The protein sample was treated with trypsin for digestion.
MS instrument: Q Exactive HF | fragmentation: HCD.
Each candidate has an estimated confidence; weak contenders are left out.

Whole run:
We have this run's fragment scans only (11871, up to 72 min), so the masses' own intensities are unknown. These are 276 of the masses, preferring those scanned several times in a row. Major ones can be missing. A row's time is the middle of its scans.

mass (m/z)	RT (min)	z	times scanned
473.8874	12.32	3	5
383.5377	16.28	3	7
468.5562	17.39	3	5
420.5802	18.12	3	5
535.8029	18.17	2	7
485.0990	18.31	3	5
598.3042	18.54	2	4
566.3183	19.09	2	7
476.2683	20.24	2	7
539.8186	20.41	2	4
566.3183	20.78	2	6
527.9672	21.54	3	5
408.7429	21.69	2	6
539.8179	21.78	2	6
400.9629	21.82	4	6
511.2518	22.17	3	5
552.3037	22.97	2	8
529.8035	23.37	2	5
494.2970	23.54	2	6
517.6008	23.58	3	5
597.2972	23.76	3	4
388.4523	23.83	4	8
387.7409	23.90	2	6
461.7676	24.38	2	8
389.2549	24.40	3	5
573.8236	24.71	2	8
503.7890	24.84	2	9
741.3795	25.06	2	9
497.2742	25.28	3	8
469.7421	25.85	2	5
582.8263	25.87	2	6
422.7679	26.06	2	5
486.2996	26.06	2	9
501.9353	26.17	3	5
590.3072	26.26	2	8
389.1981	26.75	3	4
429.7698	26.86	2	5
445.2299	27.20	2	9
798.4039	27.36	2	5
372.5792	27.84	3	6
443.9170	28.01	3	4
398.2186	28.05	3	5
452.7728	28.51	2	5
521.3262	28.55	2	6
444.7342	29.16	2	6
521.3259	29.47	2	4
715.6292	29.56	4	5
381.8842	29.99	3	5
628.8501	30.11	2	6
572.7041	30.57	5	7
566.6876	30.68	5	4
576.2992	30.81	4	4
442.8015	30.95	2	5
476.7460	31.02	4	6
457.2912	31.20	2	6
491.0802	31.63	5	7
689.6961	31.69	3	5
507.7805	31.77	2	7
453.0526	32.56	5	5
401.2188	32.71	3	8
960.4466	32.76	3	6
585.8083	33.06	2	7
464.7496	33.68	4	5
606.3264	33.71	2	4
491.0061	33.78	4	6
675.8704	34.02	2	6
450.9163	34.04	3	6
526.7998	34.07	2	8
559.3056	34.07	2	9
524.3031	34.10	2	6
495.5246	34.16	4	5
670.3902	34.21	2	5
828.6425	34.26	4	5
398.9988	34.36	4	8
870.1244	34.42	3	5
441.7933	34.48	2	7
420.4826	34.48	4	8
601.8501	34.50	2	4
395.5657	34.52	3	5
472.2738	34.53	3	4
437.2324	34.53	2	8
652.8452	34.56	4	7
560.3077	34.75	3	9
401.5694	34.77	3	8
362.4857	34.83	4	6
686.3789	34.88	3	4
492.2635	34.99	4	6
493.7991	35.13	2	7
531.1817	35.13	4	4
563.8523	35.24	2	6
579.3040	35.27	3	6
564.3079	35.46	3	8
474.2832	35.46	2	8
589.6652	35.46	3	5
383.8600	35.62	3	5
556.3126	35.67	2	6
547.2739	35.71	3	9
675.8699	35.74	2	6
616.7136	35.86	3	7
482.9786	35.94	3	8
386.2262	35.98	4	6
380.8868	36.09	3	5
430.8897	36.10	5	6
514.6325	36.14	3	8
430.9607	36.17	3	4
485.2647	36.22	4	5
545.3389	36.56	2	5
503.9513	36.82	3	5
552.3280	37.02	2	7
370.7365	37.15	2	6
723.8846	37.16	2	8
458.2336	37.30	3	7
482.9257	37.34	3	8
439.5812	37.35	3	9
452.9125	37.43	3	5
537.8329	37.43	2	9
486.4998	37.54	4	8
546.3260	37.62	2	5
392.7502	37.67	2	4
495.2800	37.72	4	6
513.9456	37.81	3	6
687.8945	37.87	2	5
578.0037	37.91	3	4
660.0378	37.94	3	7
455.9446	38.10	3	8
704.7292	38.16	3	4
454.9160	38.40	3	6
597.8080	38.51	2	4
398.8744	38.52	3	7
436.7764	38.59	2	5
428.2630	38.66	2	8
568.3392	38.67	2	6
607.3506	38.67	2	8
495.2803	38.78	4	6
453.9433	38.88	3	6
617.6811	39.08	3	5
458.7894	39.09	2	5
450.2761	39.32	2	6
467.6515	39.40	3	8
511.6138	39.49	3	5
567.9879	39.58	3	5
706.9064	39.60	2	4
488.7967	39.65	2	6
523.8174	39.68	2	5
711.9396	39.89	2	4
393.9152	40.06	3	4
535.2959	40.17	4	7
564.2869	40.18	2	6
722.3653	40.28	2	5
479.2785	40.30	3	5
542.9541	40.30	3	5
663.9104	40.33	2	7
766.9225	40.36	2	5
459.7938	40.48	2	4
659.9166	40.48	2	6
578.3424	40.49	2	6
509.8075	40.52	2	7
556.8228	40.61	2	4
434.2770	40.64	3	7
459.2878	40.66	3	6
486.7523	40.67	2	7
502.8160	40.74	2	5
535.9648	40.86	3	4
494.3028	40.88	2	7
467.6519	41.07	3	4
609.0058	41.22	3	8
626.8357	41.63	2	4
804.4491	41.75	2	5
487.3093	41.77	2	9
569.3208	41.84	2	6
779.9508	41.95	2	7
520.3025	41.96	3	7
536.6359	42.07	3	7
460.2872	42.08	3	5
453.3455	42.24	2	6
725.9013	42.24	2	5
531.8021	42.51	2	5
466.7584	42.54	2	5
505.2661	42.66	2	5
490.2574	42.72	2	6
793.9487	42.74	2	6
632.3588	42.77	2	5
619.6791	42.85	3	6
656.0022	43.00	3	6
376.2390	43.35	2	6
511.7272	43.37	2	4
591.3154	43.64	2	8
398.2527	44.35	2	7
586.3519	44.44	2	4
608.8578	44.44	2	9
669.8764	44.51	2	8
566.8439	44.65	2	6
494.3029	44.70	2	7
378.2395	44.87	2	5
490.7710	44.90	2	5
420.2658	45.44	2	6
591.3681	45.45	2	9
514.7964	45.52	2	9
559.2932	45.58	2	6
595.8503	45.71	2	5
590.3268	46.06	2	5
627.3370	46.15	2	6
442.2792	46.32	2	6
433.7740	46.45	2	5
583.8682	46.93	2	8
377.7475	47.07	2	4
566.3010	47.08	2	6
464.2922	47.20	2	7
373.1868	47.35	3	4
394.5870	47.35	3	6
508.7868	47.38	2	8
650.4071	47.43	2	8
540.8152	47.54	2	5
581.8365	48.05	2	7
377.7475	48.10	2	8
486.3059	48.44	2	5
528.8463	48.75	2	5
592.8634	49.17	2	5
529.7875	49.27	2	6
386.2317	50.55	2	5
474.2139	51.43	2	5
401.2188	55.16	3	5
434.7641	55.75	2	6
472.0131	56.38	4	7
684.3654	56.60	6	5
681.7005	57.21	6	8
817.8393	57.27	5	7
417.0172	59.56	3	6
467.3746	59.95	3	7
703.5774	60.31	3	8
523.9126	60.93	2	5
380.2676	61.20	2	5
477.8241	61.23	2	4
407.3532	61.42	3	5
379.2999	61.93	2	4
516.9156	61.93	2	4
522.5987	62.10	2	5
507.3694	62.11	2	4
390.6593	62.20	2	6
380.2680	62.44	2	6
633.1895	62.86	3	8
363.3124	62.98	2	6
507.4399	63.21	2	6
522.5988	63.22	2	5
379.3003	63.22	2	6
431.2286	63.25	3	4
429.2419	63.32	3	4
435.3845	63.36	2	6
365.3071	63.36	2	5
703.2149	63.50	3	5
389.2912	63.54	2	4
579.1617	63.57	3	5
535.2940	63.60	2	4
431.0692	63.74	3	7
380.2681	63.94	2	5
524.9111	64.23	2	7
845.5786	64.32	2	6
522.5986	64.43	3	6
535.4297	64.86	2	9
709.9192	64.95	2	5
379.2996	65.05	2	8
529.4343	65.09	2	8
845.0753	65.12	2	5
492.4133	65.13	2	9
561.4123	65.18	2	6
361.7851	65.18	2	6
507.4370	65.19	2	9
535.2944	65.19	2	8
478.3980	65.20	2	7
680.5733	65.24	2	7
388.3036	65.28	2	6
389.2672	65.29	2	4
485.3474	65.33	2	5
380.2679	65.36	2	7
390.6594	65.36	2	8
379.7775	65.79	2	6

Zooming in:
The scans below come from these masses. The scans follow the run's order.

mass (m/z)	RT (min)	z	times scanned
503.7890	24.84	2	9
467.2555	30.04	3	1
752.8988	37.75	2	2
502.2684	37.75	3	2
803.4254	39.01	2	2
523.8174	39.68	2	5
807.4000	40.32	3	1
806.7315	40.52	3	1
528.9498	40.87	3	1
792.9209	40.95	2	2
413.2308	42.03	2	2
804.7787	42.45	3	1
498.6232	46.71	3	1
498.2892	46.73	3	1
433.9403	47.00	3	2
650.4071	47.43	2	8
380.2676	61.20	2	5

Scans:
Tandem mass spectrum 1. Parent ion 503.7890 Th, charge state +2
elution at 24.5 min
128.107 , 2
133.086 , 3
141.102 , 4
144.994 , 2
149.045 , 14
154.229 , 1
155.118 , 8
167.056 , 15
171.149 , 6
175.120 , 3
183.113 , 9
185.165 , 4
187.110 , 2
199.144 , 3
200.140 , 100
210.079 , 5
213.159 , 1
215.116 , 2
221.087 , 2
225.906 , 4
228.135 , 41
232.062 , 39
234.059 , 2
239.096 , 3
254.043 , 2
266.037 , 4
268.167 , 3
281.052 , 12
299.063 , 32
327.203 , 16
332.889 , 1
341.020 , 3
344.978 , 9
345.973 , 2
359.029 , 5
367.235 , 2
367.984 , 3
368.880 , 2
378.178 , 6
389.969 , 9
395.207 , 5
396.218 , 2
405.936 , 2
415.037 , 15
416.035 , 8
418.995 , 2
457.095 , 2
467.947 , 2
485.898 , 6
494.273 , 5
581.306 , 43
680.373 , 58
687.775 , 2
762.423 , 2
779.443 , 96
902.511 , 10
Putative peptide: NIVVSVYGR (high)
What each peak is:
171.149 → int VV-CO
175.120 → y1
185.165 → int IV-CO
187.110 → int VS
199.144 → int VV
200.140 → a2
213.159 → int IV
215.116 → y2-NH3
228.135 → b2
327.203 → b3
378.178 → y3-NH3
395.207 → y3
494.273 → y4
581.306 → y5
680.373 → y6
762.423 → y7-NH3
779.443 → y7

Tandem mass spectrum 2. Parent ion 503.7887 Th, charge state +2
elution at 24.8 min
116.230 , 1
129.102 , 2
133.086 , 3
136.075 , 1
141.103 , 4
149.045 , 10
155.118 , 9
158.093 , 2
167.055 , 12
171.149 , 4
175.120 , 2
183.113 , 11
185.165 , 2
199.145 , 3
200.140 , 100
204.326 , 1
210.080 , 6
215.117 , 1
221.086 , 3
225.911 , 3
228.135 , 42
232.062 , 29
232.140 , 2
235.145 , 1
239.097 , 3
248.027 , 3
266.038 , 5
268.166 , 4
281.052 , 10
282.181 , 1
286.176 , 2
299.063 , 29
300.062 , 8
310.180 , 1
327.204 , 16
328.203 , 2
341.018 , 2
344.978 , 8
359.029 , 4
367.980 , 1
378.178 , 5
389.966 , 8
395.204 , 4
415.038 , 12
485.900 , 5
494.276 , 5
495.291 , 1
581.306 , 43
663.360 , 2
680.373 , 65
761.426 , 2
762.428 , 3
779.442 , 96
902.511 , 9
The same precursor as scan 1 and at about the same time. Recurring here: that scan's b2, b3, y1, y3, y4, y5, y6 and y7.
Putative peptide: NIVVSVYGR (high)
What each peak is:
136.075 → immonium Y
158.093 → y1-NH3
171.149 → int VV-CO
175.120 → y1
199.145 → int VV
200.140 → a2
215.117 → y2-NH3
228.135 → b2
232.140 → y2
268.166 → int VVS-H2O
286.176 → int VVS
310.180 → b3-NH3
327.204 → b3
378.178 → y3-NH3
395.204 → y3
494.276 → y4
495.291 → b5-H2O
581.306 → y5
680.373 → y6
761.426 → y7-H2O
779.442 → y7

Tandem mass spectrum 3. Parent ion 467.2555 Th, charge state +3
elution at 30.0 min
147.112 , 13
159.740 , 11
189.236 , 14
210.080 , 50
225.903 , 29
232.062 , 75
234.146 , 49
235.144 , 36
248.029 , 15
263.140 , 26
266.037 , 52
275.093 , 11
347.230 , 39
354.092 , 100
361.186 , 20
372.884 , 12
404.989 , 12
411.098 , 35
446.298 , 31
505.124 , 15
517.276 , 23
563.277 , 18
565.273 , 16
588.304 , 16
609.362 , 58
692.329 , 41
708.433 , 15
Putative peptide: TKFDAEVYVLSK (high)
What each peak is:
147.112 → y1
234.146 → y2
347.230 → y3
446.298 → y4
563.277 → b5
609.362 → y5
692.329 → b6
708.433 → y6

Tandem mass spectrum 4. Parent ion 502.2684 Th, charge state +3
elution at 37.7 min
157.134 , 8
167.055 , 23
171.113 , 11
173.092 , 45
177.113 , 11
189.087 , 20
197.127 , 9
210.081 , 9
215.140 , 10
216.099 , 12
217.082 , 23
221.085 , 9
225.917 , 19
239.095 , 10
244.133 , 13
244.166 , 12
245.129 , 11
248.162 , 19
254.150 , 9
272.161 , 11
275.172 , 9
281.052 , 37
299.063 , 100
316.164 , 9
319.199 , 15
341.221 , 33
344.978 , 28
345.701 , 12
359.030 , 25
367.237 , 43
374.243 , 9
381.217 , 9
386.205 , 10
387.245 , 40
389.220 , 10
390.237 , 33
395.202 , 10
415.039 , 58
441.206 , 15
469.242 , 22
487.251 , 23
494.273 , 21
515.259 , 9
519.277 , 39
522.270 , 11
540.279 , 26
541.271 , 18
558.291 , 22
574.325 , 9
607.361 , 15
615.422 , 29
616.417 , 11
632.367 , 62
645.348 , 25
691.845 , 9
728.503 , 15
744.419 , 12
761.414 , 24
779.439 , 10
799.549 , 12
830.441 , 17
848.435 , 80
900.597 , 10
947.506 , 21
Putative peptide: TAVNTAVSELEAATK (high)
What each peak is:
173.092 → b2
244.166 → a3
248.162 → y2
254.150 → b3-H2O
272.161 → b3
319.199 → y3
386.205 → b4
390.237 → y4
469.242 → b5-H2O
487.251 → b5
519.277 → y5
540.279 → b6-H2O
541.271 → b6-NH3
558.291 → b6
632.367 → y6
761.414 → y7
830.441 → y8-H2O
848.435 → y8
947.506 → y9
Probably co-isolated: HGTVVLTALGGILKK, 3+, precursor 502.98. Ions: b4 395.202, b5 494.273, b6 607.361, y6 615.422, y7 728.503, b8 779.439

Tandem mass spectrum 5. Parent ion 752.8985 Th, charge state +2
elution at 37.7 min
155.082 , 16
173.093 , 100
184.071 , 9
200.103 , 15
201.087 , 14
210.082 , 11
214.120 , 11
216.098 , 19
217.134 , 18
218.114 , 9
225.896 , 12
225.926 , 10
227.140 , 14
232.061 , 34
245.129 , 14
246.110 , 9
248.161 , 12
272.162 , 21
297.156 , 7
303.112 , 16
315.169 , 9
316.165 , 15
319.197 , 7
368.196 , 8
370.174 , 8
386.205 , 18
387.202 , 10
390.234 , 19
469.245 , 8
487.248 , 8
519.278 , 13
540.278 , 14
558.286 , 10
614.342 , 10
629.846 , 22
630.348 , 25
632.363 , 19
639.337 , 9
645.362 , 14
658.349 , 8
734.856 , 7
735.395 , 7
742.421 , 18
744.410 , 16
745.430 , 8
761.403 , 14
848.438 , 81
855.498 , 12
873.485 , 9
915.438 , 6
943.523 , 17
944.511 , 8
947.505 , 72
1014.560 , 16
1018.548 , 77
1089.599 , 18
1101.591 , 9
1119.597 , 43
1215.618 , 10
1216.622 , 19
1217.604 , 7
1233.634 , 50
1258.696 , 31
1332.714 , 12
Same neutral mass as scan 4, at another charge and at about the same time. The peaks in common include scan 4's y2, y3, y4, y5, y6, y7, y8 and y9.
Putative peptide: TAVNTAVSELEAATK (high)
What each peak is:
155.082 → b2-H2O
173.093 → b2
201.087 → int EA
214.120 → int VN
216.098 → int NT
248.161 → y2
272.162 → b3
297.156 → int VNT-H2O
315.169 → int VNT
319.197 → y3
368.196 → b4-H2O
386.205 → b4
390.234 → y4
469.245 → b5-H2O
487.248 → b5
519.278 → y5
540.278 → b6-H2O
558.286 → b6
614.342 → y6-H2O
632.363 → y6
639.337 → b7-H2O
658.349 → y13-NH3^2
761.403 → y7
848.438 → y8
947.505 → y9
1018.548 → y10
1101.591 → y11-H2O
1119.597 → y11
1215.618 → y12-H2O
1216.622 → y12-NH3
1233.634 → y12
1332.714 → y13

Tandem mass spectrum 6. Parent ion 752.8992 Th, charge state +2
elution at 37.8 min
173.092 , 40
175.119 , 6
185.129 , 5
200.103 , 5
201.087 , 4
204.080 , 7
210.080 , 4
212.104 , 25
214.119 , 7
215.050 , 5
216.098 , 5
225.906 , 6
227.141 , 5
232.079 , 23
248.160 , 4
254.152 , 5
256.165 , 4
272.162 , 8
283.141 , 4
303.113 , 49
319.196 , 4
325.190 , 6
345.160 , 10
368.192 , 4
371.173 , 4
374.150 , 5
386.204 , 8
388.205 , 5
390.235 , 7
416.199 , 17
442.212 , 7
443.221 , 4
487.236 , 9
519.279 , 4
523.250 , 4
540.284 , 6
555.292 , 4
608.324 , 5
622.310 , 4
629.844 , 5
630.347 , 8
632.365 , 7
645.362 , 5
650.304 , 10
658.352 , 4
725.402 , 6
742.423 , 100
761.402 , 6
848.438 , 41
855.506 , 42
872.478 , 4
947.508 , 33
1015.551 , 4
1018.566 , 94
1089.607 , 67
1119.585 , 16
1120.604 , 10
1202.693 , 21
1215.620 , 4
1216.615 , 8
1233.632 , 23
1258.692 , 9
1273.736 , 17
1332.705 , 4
Same neutral mass as scan 4, in a different charge state and at about the same time. The peaks in common include that scan's y2, y3, y4, y5, y6, y7, y8 and y9.
Putative peptide: TAVNTAVSELEAATK (high)
What each peak is:
173.092 → b2
248.160 → y2
254.152 → b3-H2O
272.162 → b3
319.196 → y3
368.192 → b4-H2O
386.204 → b4
390.235 → y4
519.279 → y5
540.284 → b6-H2O
608.324 → y12-H2O^2
632.365 → y6
761.402 → y7
848.438 → y8
947.508 → y9
1119.585 → y11
1215.620 → y12-H2O
1216.615 → y12-NH3
1233.632 → y12
1332.705 → y13

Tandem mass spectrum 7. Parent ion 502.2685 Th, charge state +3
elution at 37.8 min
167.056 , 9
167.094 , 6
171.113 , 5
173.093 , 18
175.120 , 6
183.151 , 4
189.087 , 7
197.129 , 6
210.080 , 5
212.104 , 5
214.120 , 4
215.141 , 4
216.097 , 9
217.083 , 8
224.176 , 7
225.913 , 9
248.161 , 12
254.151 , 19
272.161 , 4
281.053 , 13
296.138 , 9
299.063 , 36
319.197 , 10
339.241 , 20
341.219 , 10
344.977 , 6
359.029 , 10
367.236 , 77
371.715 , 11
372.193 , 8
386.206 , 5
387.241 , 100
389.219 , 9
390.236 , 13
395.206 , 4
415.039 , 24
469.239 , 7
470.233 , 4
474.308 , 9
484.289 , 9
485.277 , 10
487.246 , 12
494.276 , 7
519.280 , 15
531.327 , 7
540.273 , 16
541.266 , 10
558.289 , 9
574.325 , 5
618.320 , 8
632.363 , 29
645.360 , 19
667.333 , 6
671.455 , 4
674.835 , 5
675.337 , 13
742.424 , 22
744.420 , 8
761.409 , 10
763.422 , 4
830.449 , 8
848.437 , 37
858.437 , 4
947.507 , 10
Same neutral mass as scan 6, at another charge and at about the same time. Recurring here: that scan's y2, y3, y4, y5, y6, y7, y8 and y9.
Putative peptide: TAVNTAVSELEAATK (high)
What each peak is:
173.093 → b2
248.161 → y2
254.151 → b3-H2O
272.161 → b3
319.197 → y3
386.206 → b4
390.236 → y4
469.239 → b5-H2O
487.246 → b5
519.280 → y5
540.273 → b6-H2O
541.266 → b6-NH3
558.289 → b6
632.363 → y6
761.409 → y7
848.437 → y8
947.507 → y9

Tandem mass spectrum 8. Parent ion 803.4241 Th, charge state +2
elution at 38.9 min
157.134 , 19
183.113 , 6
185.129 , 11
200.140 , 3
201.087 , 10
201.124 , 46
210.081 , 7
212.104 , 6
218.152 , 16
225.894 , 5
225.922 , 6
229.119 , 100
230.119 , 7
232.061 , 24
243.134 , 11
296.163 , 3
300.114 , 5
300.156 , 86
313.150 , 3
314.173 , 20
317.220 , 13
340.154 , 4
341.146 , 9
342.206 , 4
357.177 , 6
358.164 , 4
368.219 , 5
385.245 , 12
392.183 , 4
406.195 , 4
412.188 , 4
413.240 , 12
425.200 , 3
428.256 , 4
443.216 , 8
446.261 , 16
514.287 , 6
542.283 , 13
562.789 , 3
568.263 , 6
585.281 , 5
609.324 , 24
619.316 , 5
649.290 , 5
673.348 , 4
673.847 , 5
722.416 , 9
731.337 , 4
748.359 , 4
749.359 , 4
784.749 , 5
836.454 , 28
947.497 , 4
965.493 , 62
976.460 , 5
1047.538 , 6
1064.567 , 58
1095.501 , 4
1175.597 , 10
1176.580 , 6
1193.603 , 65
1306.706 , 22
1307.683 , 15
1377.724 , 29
Putative peptide: VEALEVENLYEVAK (high)
What each peak is:
157.134 → int AL-CO
185.129 → int AL
200.140 → y2-H2O
201.087 → int EA
201.124 → a2
218.152 → y2
229.119 → b2
243.134 → int LE
296.163 → int EAL-H2O
300.156 → b3
314.173 → int EAL
317.220 → y3
340.154 → int EVE-H2O
342.206 → int LEV
357.177 → int ENL
358.164 → int EVE
385.245 → a4
392.183 → int YEV
413.240 → b4
428.256 → y4-H2O
443.216 → int EALE
446.261 → y4
514.287 → a5
542.283 → b5
609.324 → y5
722.416 → y6
836.454 → y7
947.497 → y8-H2O
965.493 → y8
1047.538 → y9-NH3
1064.567 → y9
1175.597 → y10-H2O
1176.580 → y10-NH3
1193.603 → y10
1306.706 → y11
1377.724 → y12

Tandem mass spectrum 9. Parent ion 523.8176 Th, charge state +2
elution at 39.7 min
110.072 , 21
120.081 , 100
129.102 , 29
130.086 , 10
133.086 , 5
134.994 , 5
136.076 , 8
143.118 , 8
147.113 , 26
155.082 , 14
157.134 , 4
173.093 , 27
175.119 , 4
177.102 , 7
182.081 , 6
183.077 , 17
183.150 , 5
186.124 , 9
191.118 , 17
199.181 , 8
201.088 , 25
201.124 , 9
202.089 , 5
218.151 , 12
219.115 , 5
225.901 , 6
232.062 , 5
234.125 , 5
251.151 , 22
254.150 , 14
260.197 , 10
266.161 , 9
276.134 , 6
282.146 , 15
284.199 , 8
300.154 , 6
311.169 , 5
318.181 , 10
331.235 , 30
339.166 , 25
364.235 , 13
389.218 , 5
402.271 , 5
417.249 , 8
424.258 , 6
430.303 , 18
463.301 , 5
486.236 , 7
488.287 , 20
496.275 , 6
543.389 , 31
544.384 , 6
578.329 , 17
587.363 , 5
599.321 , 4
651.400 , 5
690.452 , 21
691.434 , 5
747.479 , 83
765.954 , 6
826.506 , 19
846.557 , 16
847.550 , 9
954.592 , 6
Putative peptide: EAVGFLVAIK (high)
What each peak is:
120.081 → immonium F
129.102 → y1-H2O
130.086 → y1-NH3
147.113 → y1
173.093 → a2
183.077 → b2-H2O
201.088 → b2
202.089 → b2 isotope
260.197 → y2
282.146 → b3-H2O
284.199 → int LVA
300.154 → b3
318.181 → int GFL
331.235 → y3
339.166 → b4-H2O
417.249 → int VGFL
430.303 → y4
486.236 → b5-H2O
543.389 → y5
599.321 → b6-H2O
690.452 → y6
747.479 → y7
846.557 → y8
Probably co-isolated: LHLVDLNGAFAGTPIHKPVVEAIAK, 5+, precursor 522.90. Ions: y2 218.151, b2 251.151, b3 364.235, y4 402.271, b4 463.301, b5 578.329, y8 826.506

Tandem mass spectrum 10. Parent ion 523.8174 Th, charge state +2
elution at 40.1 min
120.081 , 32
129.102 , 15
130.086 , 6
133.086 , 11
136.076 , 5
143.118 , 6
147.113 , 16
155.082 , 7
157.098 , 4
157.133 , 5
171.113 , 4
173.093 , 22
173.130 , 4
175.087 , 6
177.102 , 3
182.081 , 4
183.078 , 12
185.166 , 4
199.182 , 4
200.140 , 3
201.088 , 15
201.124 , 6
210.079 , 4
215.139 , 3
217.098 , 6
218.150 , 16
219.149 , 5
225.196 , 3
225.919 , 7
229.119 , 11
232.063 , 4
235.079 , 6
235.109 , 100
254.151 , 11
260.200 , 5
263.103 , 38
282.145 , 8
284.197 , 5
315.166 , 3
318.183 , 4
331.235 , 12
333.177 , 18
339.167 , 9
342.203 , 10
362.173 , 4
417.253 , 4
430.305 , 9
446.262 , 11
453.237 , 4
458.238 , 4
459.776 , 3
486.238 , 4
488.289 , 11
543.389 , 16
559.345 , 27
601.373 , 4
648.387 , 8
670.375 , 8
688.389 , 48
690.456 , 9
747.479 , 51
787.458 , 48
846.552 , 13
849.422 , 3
The same precursor as scan 9 and at about the same time. Recurring here: that scan's y1, y2, y3, y4, y5, y6, y7 and y8.
Putative peptide: EAVGFLVAIK (high)
What each peak is:
120.081 → immonium F
129.102 → y1-H2O
130.086 → y1-NH3
147.113 → y1
173.093 → a2
183.078 → b2-H2O
201.088 → b2
260.200 → y2
282.145 → b3-H2O
284.197 → int LVA
318.183 → int GFL
331.235 → y3
339.167 → b4-H2O
417.253 → int VGFL
430.305 → y4
486.238 → b5-H2O
543.389 → y5
690.456 → y6
747.479 → y7
846.552 → y8

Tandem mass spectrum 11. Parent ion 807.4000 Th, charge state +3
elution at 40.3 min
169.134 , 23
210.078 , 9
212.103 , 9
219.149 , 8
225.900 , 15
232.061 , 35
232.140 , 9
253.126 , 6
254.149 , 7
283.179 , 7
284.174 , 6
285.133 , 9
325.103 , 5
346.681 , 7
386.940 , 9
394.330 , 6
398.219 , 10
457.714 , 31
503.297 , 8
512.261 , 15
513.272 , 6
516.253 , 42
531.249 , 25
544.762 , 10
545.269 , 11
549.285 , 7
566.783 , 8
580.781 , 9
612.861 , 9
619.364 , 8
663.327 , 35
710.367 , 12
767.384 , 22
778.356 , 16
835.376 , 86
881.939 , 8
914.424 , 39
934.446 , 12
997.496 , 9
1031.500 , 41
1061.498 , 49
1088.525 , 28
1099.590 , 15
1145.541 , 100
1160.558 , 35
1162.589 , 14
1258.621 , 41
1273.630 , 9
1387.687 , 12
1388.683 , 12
Putative peptide: FHINPTGM(ox)FVIGGPVGDC(cam)GLTGR via the M+2 peak (high)
What each peak is:
212.103 → int NP
232.140 → y2
254.149 → int GPV
285.133 → b2
346.681 → b6-H2O^2
398.219 → b3
457.714 → b8^2
503.297 → y5
512.261 → b4
516.253 → y10^2
531.249 → b9^2
544.762 → y11^2
545.269 → y11^2 isotope
580.781 → b10^2
663.327 → y6
710.367 → b6
767.384 → b7
778.356 → y7
835.376 → y8
914.424 → b8
934.446 → y9
997.496 → b9-CH4SO
1031.500 → y10
1061.498 → b9
1088.525 → y11
1145.541 → y12
1160.558 → b10
1258.621 → y13
1273.630 → b11
1387.687 → b13
1388.683 → b13 isotope

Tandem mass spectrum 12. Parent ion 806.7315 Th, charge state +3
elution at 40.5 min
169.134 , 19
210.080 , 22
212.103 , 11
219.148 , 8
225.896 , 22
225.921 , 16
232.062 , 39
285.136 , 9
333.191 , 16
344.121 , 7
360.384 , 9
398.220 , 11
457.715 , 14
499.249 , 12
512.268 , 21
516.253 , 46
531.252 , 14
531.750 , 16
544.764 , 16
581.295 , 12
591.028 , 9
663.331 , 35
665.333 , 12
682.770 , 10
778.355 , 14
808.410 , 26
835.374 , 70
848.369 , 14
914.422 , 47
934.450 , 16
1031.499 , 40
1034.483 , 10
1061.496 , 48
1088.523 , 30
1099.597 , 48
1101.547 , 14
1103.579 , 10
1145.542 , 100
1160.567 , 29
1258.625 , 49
Putative peptide: FHINPTGM(ox)FVIGGPVGDC(cam)GLTGR (high)
What each peak is:
212.103 → int NP
285.136 → b2
333.191 → y3
398.220 → b3
457.715 → b8^2
512.268 → b4
516.253 → y10^2
531.252 → b9^2
531.750 → b9^2 isotope
544.764 → y11^2
663.331 → y6
778.355 → y7
835.374 → y8
914.422 → b8
934.450 → y9
1031.499 → y10
1034.483 → b20-H2O^2
1061.496 → b9
1088.523 → y11
1145.542 → y12
1160.567 → b10
1258.625 → y13

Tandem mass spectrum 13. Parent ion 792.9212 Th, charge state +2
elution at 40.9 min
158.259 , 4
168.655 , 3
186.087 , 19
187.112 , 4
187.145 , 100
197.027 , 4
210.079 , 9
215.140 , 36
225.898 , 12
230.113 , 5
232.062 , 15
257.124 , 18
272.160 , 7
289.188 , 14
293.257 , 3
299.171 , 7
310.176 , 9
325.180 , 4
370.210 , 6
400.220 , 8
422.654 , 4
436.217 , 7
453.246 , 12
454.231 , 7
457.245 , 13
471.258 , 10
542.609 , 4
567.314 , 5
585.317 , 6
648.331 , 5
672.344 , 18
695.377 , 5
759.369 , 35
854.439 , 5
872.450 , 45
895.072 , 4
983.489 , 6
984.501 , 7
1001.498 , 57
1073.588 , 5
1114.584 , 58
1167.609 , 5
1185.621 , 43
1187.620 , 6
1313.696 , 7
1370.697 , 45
Putative peptide: TLGQALELSSQFYK (high)
What each peak is:
186.087 → int GQ
187.145 → a2
215.140 → b2
257.124 → int GQA
272.160 → b3
299.171 → int LGQ
310.176 → y2
370.210 → int LGQA
400.220 → b4
453.246 → b5-H2O
454.231 → b5-NH3
457.245 → y3
471.258 → b5
567.314 → b6-NH3
648.331 → y11-H2O^2
672.344 → y5
695.377 → b7-H2O
759.369 → y6
854.439 → y7-H2O
872.450 → y7
1001.498 → y8
1114.584 → y9
1167.609 → y10-H2O
1185.621 → y10
1370.697 → y12

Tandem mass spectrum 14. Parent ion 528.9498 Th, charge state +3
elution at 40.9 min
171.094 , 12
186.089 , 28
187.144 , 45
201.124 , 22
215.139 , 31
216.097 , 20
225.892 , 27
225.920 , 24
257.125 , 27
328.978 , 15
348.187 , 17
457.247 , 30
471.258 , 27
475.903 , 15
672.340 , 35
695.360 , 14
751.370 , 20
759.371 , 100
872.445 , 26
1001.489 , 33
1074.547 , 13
Same neutral mass as scan 13, in a different charge state and at about the same time. Recurring here: that scan's b2, b5, y3, y5, y6, y7 and y8.
Putative peptide: TLGQALELSSQFYK (high)
What each peak is:
186.089 → int GQ
187.144 → a2
201.124 → int LS
215.139 → b2
216.097 → int SQ
257.125 → int GQA
457.247 → y3
471.258 → b5
672.340 → y5
759.371 → y6
872.445 → y7
1001.489 → y8

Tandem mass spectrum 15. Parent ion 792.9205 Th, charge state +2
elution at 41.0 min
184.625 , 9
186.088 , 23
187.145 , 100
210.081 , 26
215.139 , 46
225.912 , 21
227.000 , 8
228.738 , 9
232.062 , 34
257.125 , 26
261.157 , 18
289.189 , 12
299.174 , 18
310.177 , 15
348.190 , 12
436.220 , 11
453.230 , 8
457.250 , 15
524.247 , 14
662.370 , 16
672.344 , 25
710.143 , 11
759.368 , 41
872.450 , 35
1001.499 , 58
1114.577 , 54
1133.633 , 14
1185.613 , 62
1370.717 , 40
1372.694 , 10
Same neutral mass as scan 14, at another charge and at about the same time. The peaks in common include scan 14's b2, y3, y5, y6, y7 and y8.
Putative peptide: TLGQALELSSQFYK (high)
What each peak is:
186.088 → int GQ
187.145 → a2
215.139 → b2
257.125 → int GQA
299.174 → int LGQ
310.177 → y2
457.250 → y3
672.344 → y5
759.368 → y6
872.450 → y7
1001.499 → y8
1114.577 → y9
1185.613 → y10
1370.717 → y12

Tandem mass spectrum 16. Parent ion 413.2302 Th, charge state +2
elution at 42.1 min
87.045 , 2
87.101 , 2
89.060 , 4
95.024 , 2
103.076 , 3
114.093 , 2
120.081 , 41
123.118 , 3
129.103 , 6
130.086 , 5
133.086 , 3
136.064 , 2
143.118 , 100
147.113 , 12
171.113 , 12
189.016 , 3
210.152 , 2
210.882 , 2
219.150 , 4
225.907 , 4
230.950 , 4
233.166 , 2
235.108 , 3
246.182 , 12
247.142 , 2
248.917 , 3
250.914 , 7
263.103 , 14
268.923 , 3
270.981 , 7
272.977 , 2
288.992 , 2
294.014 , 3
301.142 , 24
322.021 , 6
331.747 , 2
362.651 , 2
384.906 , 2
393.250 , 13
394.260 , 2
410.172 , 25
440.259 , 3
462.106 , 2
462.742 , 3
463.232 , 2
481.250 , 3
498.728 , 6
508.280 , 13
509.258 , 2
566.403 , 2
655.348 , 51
Putative peptide: GLFDFVK (high)
What each peak is:
120.081 → immonium F
129.103 → y1-H2O
130.086 → y1-NH3
143.118 → a2
147.113 → y1
171.113 → b2
235.108 → int FD-CO
246.182 → y2
263.103 → int FD
393.250 → y3
410.172 → int FDF
508.280 → y4
655.348 → y5

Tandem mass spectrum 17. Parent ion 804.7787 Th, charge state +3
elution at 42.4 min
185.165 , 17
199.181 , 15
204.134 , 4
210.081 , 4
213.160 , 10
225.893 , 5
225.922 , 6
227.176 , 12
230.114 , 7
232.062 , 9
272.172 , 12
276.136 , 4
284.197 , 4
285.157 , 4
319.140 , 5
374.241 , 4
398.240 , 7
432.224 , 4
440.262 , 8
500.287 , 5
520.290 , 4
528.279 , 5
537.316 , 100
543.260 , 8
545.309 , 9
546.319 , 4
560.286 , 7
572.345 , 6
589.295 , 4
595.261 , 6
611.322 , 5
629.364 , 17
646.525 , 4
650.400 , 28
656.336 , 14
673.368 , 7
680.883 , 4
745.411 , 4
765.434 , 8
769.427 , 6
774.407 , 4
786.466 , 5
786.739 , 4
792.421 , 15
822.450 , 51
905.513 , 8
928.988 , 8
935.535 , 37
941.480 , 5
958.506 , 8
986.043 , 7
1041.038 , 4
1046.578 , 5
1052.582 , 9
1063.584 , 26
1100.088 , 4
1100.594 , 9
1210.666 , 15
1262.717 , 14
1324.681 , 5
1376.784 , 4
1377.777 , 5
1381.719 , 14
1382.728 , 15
Putative peptide: VLTQLGASQHNPLFLYGPTGLGK via the M+1 peak (high)
What each peak is:
185.165 → a2
204.134 → y2
213.160 → b2
374.241 → y4
572.345 → y6
629.364 → y7
792.421 → y8
905.513 → y9
928.988 → y18^2
1041.038 → y20-NH3^2
1052.582 → y10
1100.088 → y21^2
1100.594 → y21^2 isotope
1262.717 → y12

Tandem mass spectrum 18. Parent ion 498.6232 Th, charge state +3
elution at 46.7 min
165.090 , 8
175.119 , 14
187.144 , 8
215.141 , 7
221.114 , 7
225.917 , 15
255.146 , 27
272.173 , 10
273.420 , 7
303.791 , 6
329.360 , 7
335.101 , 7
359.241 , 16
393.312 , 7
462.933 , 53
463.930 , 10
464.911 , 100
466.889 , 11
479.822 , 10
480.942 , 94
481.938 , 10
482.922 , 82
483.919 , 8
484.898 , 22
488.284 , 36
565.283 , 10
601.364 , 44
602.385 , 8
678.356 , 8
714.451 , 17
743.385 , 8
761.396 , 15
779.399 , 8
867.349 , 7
Putative peptide: EHQGLLTLLEIAR via the M+1 peak (high)
What each peak is:
175.119 → y1
359.241 → y3
488.284 → y4
601.364 → y5
678.356 → b6
714.451 → y6
761.396 → b7-H2O
779.399 → b7

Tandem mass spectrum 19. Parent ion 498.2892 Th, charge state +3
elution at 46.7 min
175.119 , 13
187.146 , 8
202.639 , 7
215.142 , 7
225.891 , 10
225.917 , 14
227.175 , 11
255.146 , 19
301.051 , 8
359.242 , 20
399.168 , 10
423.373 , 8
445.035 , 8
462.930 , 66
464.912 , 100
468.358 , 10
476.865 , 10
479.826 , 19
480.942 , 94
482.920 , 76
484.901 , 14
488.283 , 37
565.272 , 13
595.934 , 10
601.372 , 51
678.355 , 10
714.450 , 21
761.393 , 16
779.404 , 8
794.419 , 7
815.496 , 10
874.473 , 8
Putative peptide: EHQGLLTLLEIAR (high)
What each peak is:
175.119 → y1
359.242 → y3
488.283 → y4
565.272 → b5
601.372 → y5
678.355 → b6
714.450 → y6
761.393 → b7-H2O
779.404 → b7
815.496 → y7
874.473 → b8-H2O

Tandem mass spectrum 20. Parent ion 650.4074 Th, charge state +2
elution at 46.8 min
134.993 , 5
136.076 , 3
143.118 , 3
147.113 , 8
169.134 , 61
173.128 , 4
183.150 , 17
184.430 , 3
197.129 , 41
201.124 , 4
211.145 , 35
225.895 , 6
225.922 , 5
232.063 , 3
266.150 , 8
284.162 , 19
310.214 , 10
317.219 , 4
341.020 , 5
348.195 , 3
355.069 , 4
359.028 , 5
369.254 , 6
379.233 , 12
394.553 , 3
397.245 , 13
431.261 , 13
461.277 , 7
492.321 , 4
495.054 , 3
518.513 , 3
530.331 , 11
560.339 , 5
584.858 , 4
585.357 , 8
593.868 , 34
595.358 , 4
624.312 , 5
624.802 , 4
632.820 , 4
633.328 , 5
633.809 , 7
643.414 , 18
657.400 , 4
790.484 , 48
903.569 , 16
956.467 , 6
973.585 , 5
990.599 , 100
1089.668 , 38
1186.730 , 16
Putative peptide: IPVSIFLVNGIK (high)
What each peak is:
147.113 → y1
169.134 → int PV-CO
173.128 → int SI-CO
183.150 → a2
197.129 → int PV
201.124 → int SI
211.145 → b2
266.150 → int PVS-H2O
284.162 → int PVS
310.214 → b3
317.219 → y3
348.195 → int SIF
379.233 → b4-H2O
397.245 → b4
431.261 → y4
461.277 → int SIFL
492.321 → b5-H2O
530.331 → y5
584.858 → y11-H2O^2
585.357 → y11-NH3^2
593.868 → y11^2
643.414 → y6
657.400 → b6
790.484 → y7
903.569 → y8
990.599 → y9
1089.668 → y10
1186.730 → y11

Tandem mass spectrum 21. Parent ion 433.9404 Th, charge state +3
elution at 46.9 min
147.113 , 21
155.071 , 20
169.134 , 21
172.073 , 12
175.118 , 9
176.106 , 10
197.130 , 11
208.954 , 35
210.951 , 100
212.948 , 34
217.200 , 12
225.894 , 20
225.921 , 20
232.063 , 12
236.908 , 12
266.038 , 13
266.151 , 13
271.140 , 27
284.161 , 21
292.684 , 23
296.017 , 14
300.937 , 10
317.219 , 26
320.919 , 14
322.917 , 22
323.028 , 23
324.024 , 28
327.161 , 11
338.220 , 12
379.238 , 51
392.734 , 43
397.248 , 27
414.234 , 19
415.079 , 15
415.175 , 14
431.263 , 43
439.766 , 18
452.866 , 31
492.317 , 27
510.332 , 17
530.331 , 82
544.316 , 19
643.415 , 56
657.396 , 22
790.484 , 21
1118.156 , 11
The same neutral mass as scan 20, at another charge and at about the same time. The peaks in common include scan 20's b4, b6, y1, y3, y4, y5, y6 and y7.
Putative peptide: IPVSIFLVNGIK (high)
What each peak is:
147.113 → y1
266.151 → int PVS-H2O
271.140 → int VNG
284.161 → int PVS
317.219 → y3
379.238 → b4-H2O
397.248 → b4
414.234 → y4-NH3
431.263 → y4
492.317 → b5-H2O
510.332 → b5
530.331 → y5
544.316 → int PVSIF
643.415 → y6
657.396 → b6
790.484 → y7

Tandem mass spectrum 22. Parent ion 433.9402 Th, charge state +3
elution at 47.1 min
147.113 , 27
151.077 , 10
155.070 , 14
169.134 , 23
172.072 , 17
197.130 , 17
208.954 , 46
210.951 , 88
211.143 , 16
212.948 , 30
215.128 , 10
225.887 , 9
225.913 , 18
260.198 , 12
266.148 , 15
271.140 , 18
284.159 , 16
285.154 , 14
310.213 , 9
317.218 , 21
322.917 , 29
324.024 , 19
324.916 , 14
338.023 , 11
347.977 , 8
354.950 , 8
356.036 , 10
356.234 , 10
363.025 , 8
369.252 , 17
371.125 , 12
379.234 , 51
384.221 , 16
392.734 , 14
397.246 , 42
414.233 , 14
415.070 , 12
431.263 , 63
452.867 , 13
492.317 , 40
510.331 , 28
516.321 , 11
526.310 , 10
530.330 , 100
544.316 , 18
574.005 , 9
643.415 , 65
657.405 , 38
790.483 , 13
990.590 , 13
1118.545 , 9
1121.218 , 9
The same precursor as scan 21 and at about the same time. Recurring here: that scan's b5, b6, y1, y3, y4, y5, y6 and y7.
Putative peptide: IPVSIFLVNGIK (high)
What each peak is:
147.113 → y1
169.134 → int PV-CO
172.072 → int NG
197.130 → int PV
211.143 → b2
260.198 → y2
266.148 → int PVS-H2O
271.140 → int VNG
284.159 → int PVS
285.154 → int NGI
310.213 → b3
317.218 → y3
369.252 → a4
379.234 → b4-H2O
384.221 → int LVNG
397.246 → b4
414.233 → y4-NH3
431.263 → y4
492.317 → b5-H2O
510.331 → b5
530.330 → y5
544.316 → int PVSIF
643.415 → y6
657.405 → b6
790.483 → y7
990.590 → y9

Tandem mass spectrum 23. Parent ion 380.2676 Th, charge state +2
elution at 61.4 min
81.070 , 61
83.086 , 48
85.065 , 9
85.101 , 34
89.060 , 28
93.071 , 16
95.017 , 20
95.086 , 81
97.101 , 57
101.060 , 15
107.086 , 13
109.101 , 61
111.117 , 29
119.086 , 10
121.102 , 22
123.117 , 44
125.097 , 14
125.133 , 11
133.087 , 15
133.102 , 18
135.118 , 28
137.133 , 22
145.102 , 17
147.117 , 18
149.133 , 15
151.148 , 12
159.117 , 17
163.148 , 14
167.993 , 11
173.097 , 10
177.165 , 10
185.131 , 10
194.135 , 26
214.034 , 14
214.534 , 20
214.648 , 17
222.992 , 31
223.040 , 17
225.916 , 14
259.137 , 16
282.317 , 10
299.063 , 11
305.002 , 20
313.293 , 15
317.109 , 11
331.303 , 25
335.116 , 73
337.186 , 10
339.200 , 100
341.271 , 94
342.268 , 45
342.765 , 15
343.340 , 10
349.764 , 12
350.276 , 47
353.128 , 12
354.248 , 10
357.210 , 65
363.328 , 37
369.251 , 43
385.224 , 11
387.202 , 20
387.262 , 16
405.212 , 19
Putative peptide: unassigned

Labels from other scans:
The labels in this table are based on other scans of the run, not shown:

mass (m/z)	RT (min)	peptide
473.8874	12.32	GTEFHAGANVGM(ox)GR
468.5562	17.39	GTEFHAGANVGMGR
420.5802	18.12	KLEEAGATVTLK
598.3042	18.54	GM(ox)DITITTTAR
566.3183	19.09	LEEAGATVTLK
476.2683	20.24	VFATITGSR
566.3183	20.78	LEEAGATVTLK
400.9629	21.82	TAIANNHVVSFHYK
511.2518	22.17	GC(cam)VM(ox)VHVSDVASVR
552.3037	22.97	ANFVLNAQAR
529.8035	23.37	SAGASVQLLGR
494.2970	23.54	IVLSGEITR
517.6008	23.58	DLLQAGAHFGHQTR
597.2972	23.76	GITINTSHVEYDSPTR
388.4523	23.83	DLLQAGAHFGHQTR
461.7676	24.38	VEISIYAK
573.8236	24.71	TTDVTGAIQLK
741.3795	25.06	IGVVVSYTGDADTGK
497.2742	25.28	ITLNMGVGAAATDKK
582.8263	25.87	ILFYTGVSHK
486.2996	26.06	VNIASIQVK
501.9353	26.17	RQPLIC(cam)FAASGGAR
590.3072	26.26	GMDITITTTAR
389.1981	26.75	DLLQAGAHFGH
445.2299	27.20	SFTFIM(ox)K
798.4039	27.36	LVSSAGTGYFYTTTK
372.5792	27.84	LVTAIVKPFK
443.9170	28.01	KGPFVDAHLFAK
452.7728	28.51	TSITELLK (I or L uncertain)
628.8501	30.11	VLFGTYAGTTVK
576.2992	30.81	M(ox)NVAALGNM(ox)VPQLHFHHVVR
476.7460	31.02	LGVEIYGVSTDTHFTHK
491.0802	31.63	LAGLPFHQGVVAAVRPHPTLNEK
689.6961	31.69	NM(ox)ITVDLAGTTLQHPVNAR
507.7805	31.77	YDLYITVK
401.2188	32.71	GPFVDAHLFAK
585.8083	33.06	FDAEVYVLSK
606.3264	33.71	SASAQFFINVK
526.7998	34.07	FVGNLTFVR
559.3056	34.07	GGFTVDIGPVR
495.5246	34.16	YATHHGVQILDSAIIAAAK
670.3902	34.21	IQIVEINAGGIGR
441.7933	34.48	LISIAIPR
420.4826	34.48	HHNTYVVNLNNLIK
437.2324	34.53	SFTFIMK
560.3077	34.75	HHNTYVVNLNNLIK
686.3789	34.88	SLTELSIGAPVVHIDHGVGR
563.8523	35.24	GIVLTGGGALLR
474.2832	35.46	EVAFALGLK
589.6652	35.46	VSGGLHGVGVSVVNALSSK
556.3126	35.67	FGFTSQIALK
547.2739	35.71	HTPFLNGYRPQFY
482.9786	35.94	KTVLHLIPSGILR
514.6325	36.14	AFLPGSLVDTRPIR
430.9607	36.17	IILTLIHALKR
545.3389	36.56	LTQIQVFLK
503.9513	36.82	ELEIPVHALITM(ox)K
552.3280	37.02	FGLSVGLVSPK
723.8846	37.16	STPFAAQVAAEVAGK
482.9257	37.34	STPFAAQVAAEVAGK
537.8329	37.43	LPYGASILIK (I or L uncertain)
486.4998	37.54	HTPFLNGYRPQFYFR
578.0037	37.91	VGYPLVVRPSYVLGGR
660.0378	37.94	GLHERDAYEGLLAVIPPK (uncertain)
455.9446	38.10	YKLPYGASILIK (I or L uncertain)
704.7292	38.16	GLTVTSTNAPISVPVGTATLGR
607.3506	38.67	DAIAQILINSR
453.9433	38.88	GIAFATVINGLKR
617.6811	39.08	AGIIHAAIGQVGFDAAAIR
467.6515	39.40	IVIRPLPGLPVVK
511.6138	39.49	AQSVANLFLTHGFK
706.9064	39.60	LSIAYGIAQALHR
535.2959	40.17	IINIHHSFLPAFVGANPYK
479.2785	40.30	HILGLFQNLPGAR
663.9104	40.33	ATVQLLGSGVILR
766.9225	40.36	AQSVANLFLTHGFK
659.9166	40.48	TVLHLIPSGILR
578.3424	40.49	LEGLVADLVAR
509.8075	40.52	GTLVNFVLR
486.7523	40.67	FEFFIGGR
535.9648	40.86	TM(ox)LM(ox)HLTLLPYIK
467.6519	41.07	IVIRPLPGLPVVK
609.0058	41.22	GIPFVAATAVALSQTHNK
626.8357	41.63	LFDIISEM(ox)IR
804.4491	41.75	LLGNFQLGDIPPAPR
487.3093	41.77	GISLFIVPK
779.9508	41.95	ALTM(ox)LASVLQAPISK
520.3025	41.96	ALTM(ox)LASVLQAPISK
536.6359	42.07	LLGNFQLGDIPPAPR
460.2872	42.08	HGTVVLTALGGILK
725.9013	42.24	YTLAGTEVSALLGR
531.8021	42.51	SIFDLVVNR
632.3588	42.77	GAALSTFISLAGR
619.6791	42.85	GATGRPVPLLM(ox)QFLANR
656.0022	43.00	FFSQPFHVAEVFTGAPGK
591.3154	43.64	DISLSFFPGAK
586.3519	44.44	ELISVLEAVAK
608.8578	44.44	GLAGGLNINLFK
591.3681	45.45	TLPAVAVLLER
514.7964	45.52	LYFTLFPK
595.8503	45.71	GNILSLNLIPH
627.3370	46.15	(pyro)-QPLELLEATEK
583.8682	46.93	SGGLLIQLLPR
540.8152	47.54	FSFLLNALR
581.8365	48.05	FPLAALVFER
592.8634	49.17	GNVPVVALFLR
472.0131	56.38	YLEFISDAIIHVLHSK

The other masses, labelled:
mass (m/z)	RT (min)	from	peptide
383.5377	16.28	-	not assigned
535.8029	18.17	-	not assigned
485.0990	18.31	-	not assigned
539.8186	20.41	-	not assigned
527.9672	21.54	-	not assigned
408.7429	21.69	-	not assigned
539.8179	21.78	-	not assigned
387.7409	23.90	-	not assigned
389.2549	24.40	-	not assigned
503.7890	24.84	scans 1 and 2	NIVVSVYGR
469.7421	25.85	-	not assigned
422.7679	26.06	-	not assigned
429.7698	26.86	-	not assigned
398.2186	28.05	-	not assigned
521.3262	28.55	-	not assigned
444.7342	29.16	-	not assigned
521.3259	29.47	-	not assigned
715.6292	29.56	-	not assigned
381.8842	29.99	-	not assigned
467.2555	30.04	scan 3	TKFDAEVYVLSK
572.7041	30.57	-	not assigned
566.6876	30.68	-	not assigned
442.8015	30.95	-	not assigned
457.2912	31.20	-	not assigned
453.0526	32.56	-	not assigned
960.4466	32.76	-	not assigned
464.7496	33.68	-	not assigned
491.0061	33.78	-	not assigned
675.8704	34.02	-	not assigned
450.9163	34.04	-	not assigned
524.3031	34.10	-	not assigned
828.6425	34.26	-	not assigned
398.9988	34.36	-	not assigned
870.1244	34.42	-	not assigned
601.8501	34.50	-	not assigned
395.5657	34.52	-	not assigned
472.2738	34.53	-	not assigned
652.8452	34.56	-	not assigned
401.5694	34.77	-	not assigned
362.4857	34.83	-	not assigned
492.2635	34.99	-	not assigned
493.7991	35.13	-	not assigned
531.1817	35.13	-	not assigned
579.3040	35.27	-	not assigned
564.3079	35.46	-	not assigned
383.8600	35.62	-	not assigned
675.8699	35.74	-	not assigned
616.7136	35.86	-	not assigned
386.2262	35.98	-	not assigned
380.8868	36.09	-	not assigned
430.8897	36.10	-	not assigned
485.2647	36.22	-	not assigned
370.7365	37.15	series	likely an ethoxylated polymer, in a series 44.026 Da apart in neutral mass
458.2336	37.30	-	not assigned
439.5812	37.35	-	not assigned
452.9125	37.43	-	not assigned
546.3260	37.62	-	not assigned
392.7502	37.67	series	likely an ethoxylated polymer, in a series 44.026 Da apart in neutral mass
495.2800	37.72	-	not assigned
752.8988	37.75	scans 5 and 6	TAVNTAVSELEAATK
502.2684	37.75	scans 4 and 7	TAVNTAVSELEAATK
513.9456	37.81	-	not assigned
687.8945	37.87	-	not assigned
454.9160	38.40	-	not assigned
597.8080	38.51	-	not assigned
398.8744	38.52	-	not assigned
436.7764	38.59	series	likely an ethoxylated polymer, in a series 44.026 Da apart in neutral mass
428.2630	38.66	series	likely an ethoxylated polymer, in a series 44.026 Da apart in neutral mass
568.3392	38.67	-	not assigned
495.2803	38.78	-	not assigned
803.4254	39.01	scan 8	VEALEVENLYEVAK
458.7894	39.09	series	likely an ethoxylated polymer, in a series 44.026 Da apart in neutral mass
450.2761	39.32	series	likely an ethoxylated polymer, in a series 44.026 Da apart in neutral mass
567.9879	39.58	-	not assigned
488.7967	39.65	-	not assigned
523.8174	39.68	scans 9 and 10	EAVGFLVAIK
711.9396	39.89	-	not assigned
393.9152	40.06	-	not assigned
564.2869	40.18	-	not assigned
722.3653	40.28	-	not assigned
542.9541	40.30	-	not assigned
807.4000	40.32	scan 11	FHINPTGM(ox)FVIGGPVGDC(cam)GLTGR via the M+2 peak
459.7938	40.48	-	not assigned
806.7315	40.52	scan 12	FHINPTGM(ox)FVIGGPVGDC(cam)GLTGR
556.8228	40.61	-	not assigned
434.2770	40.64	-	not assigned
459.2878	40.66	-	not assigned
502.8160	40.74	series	likely an ethoxylated polymer, in a series 44.026 Da apart in neutral mass
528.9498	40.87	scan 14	TLGQALELSSQFYK
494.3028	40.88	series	likely an ethoxylated polymer, in a series 44.026 Da apart in neutral mass
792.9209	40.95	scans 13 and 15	TLGQALELSSQFYK
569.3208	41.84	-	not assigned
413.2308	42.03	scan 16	GLFDFVK
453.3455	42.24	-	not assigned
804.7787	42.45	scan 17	VLTQLGASQHNPLFLYGPTGLGK via the M+1 peak
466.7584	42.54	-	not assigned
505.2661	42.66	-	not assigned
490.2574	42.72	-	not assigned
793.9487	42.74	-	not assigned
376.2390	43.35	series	likely an ethoxylated polymer, in a series 44.026 Da apart in neutral mass
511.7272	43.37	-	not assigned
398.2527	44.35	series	likely an ethoxylated polymer, in a series 44.026 Da apart in neutral mass
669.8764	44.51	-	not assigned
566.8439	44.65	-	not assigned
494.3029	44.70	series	likely an ethoxylated polymer, in a series 44.026 Da apart in neutral mass
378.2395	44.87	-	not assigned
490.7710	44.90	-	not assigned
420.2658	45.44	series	likely an ethoxylated polymer, in a series 44.026 Da apart in neutral mass
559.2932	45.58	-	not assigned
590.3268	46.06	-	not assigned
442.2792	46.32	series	likely an ethoxylated polymer, in a series 44.026 Da apart in neutral mass
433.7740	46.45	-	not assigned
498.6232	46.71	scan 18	EHQGLLTLLEIAR via the M+1 peak
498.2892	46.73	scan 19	EHQGLLTLLEIAR
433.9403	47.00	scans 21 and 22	IPVSIFLVNGIK
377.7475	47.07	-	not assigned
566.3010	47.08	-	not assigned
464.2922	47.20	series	likely an ethoxylated polymer, in a series 44.026 Da apart in neutral mass
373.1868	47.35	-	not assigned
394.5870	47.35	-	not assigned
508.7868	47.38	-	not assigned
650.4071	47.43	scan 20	IPVSIFLVNGIK
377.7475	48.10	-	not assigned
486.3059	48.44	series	likely an ethoxylated polymer, in a series 44.026 Da apart in neutral mass
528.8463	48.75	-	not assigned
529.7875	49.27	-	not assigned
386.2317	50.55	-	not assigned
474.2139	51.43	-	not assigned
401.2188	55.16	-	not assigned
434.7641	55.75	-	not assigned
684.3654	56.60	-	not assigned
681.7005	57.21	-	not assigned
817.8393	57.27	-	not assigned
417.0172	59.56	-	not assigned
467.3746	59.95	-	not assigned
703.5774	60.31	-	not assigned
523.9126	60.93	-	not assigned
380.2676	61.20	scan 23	not assigned
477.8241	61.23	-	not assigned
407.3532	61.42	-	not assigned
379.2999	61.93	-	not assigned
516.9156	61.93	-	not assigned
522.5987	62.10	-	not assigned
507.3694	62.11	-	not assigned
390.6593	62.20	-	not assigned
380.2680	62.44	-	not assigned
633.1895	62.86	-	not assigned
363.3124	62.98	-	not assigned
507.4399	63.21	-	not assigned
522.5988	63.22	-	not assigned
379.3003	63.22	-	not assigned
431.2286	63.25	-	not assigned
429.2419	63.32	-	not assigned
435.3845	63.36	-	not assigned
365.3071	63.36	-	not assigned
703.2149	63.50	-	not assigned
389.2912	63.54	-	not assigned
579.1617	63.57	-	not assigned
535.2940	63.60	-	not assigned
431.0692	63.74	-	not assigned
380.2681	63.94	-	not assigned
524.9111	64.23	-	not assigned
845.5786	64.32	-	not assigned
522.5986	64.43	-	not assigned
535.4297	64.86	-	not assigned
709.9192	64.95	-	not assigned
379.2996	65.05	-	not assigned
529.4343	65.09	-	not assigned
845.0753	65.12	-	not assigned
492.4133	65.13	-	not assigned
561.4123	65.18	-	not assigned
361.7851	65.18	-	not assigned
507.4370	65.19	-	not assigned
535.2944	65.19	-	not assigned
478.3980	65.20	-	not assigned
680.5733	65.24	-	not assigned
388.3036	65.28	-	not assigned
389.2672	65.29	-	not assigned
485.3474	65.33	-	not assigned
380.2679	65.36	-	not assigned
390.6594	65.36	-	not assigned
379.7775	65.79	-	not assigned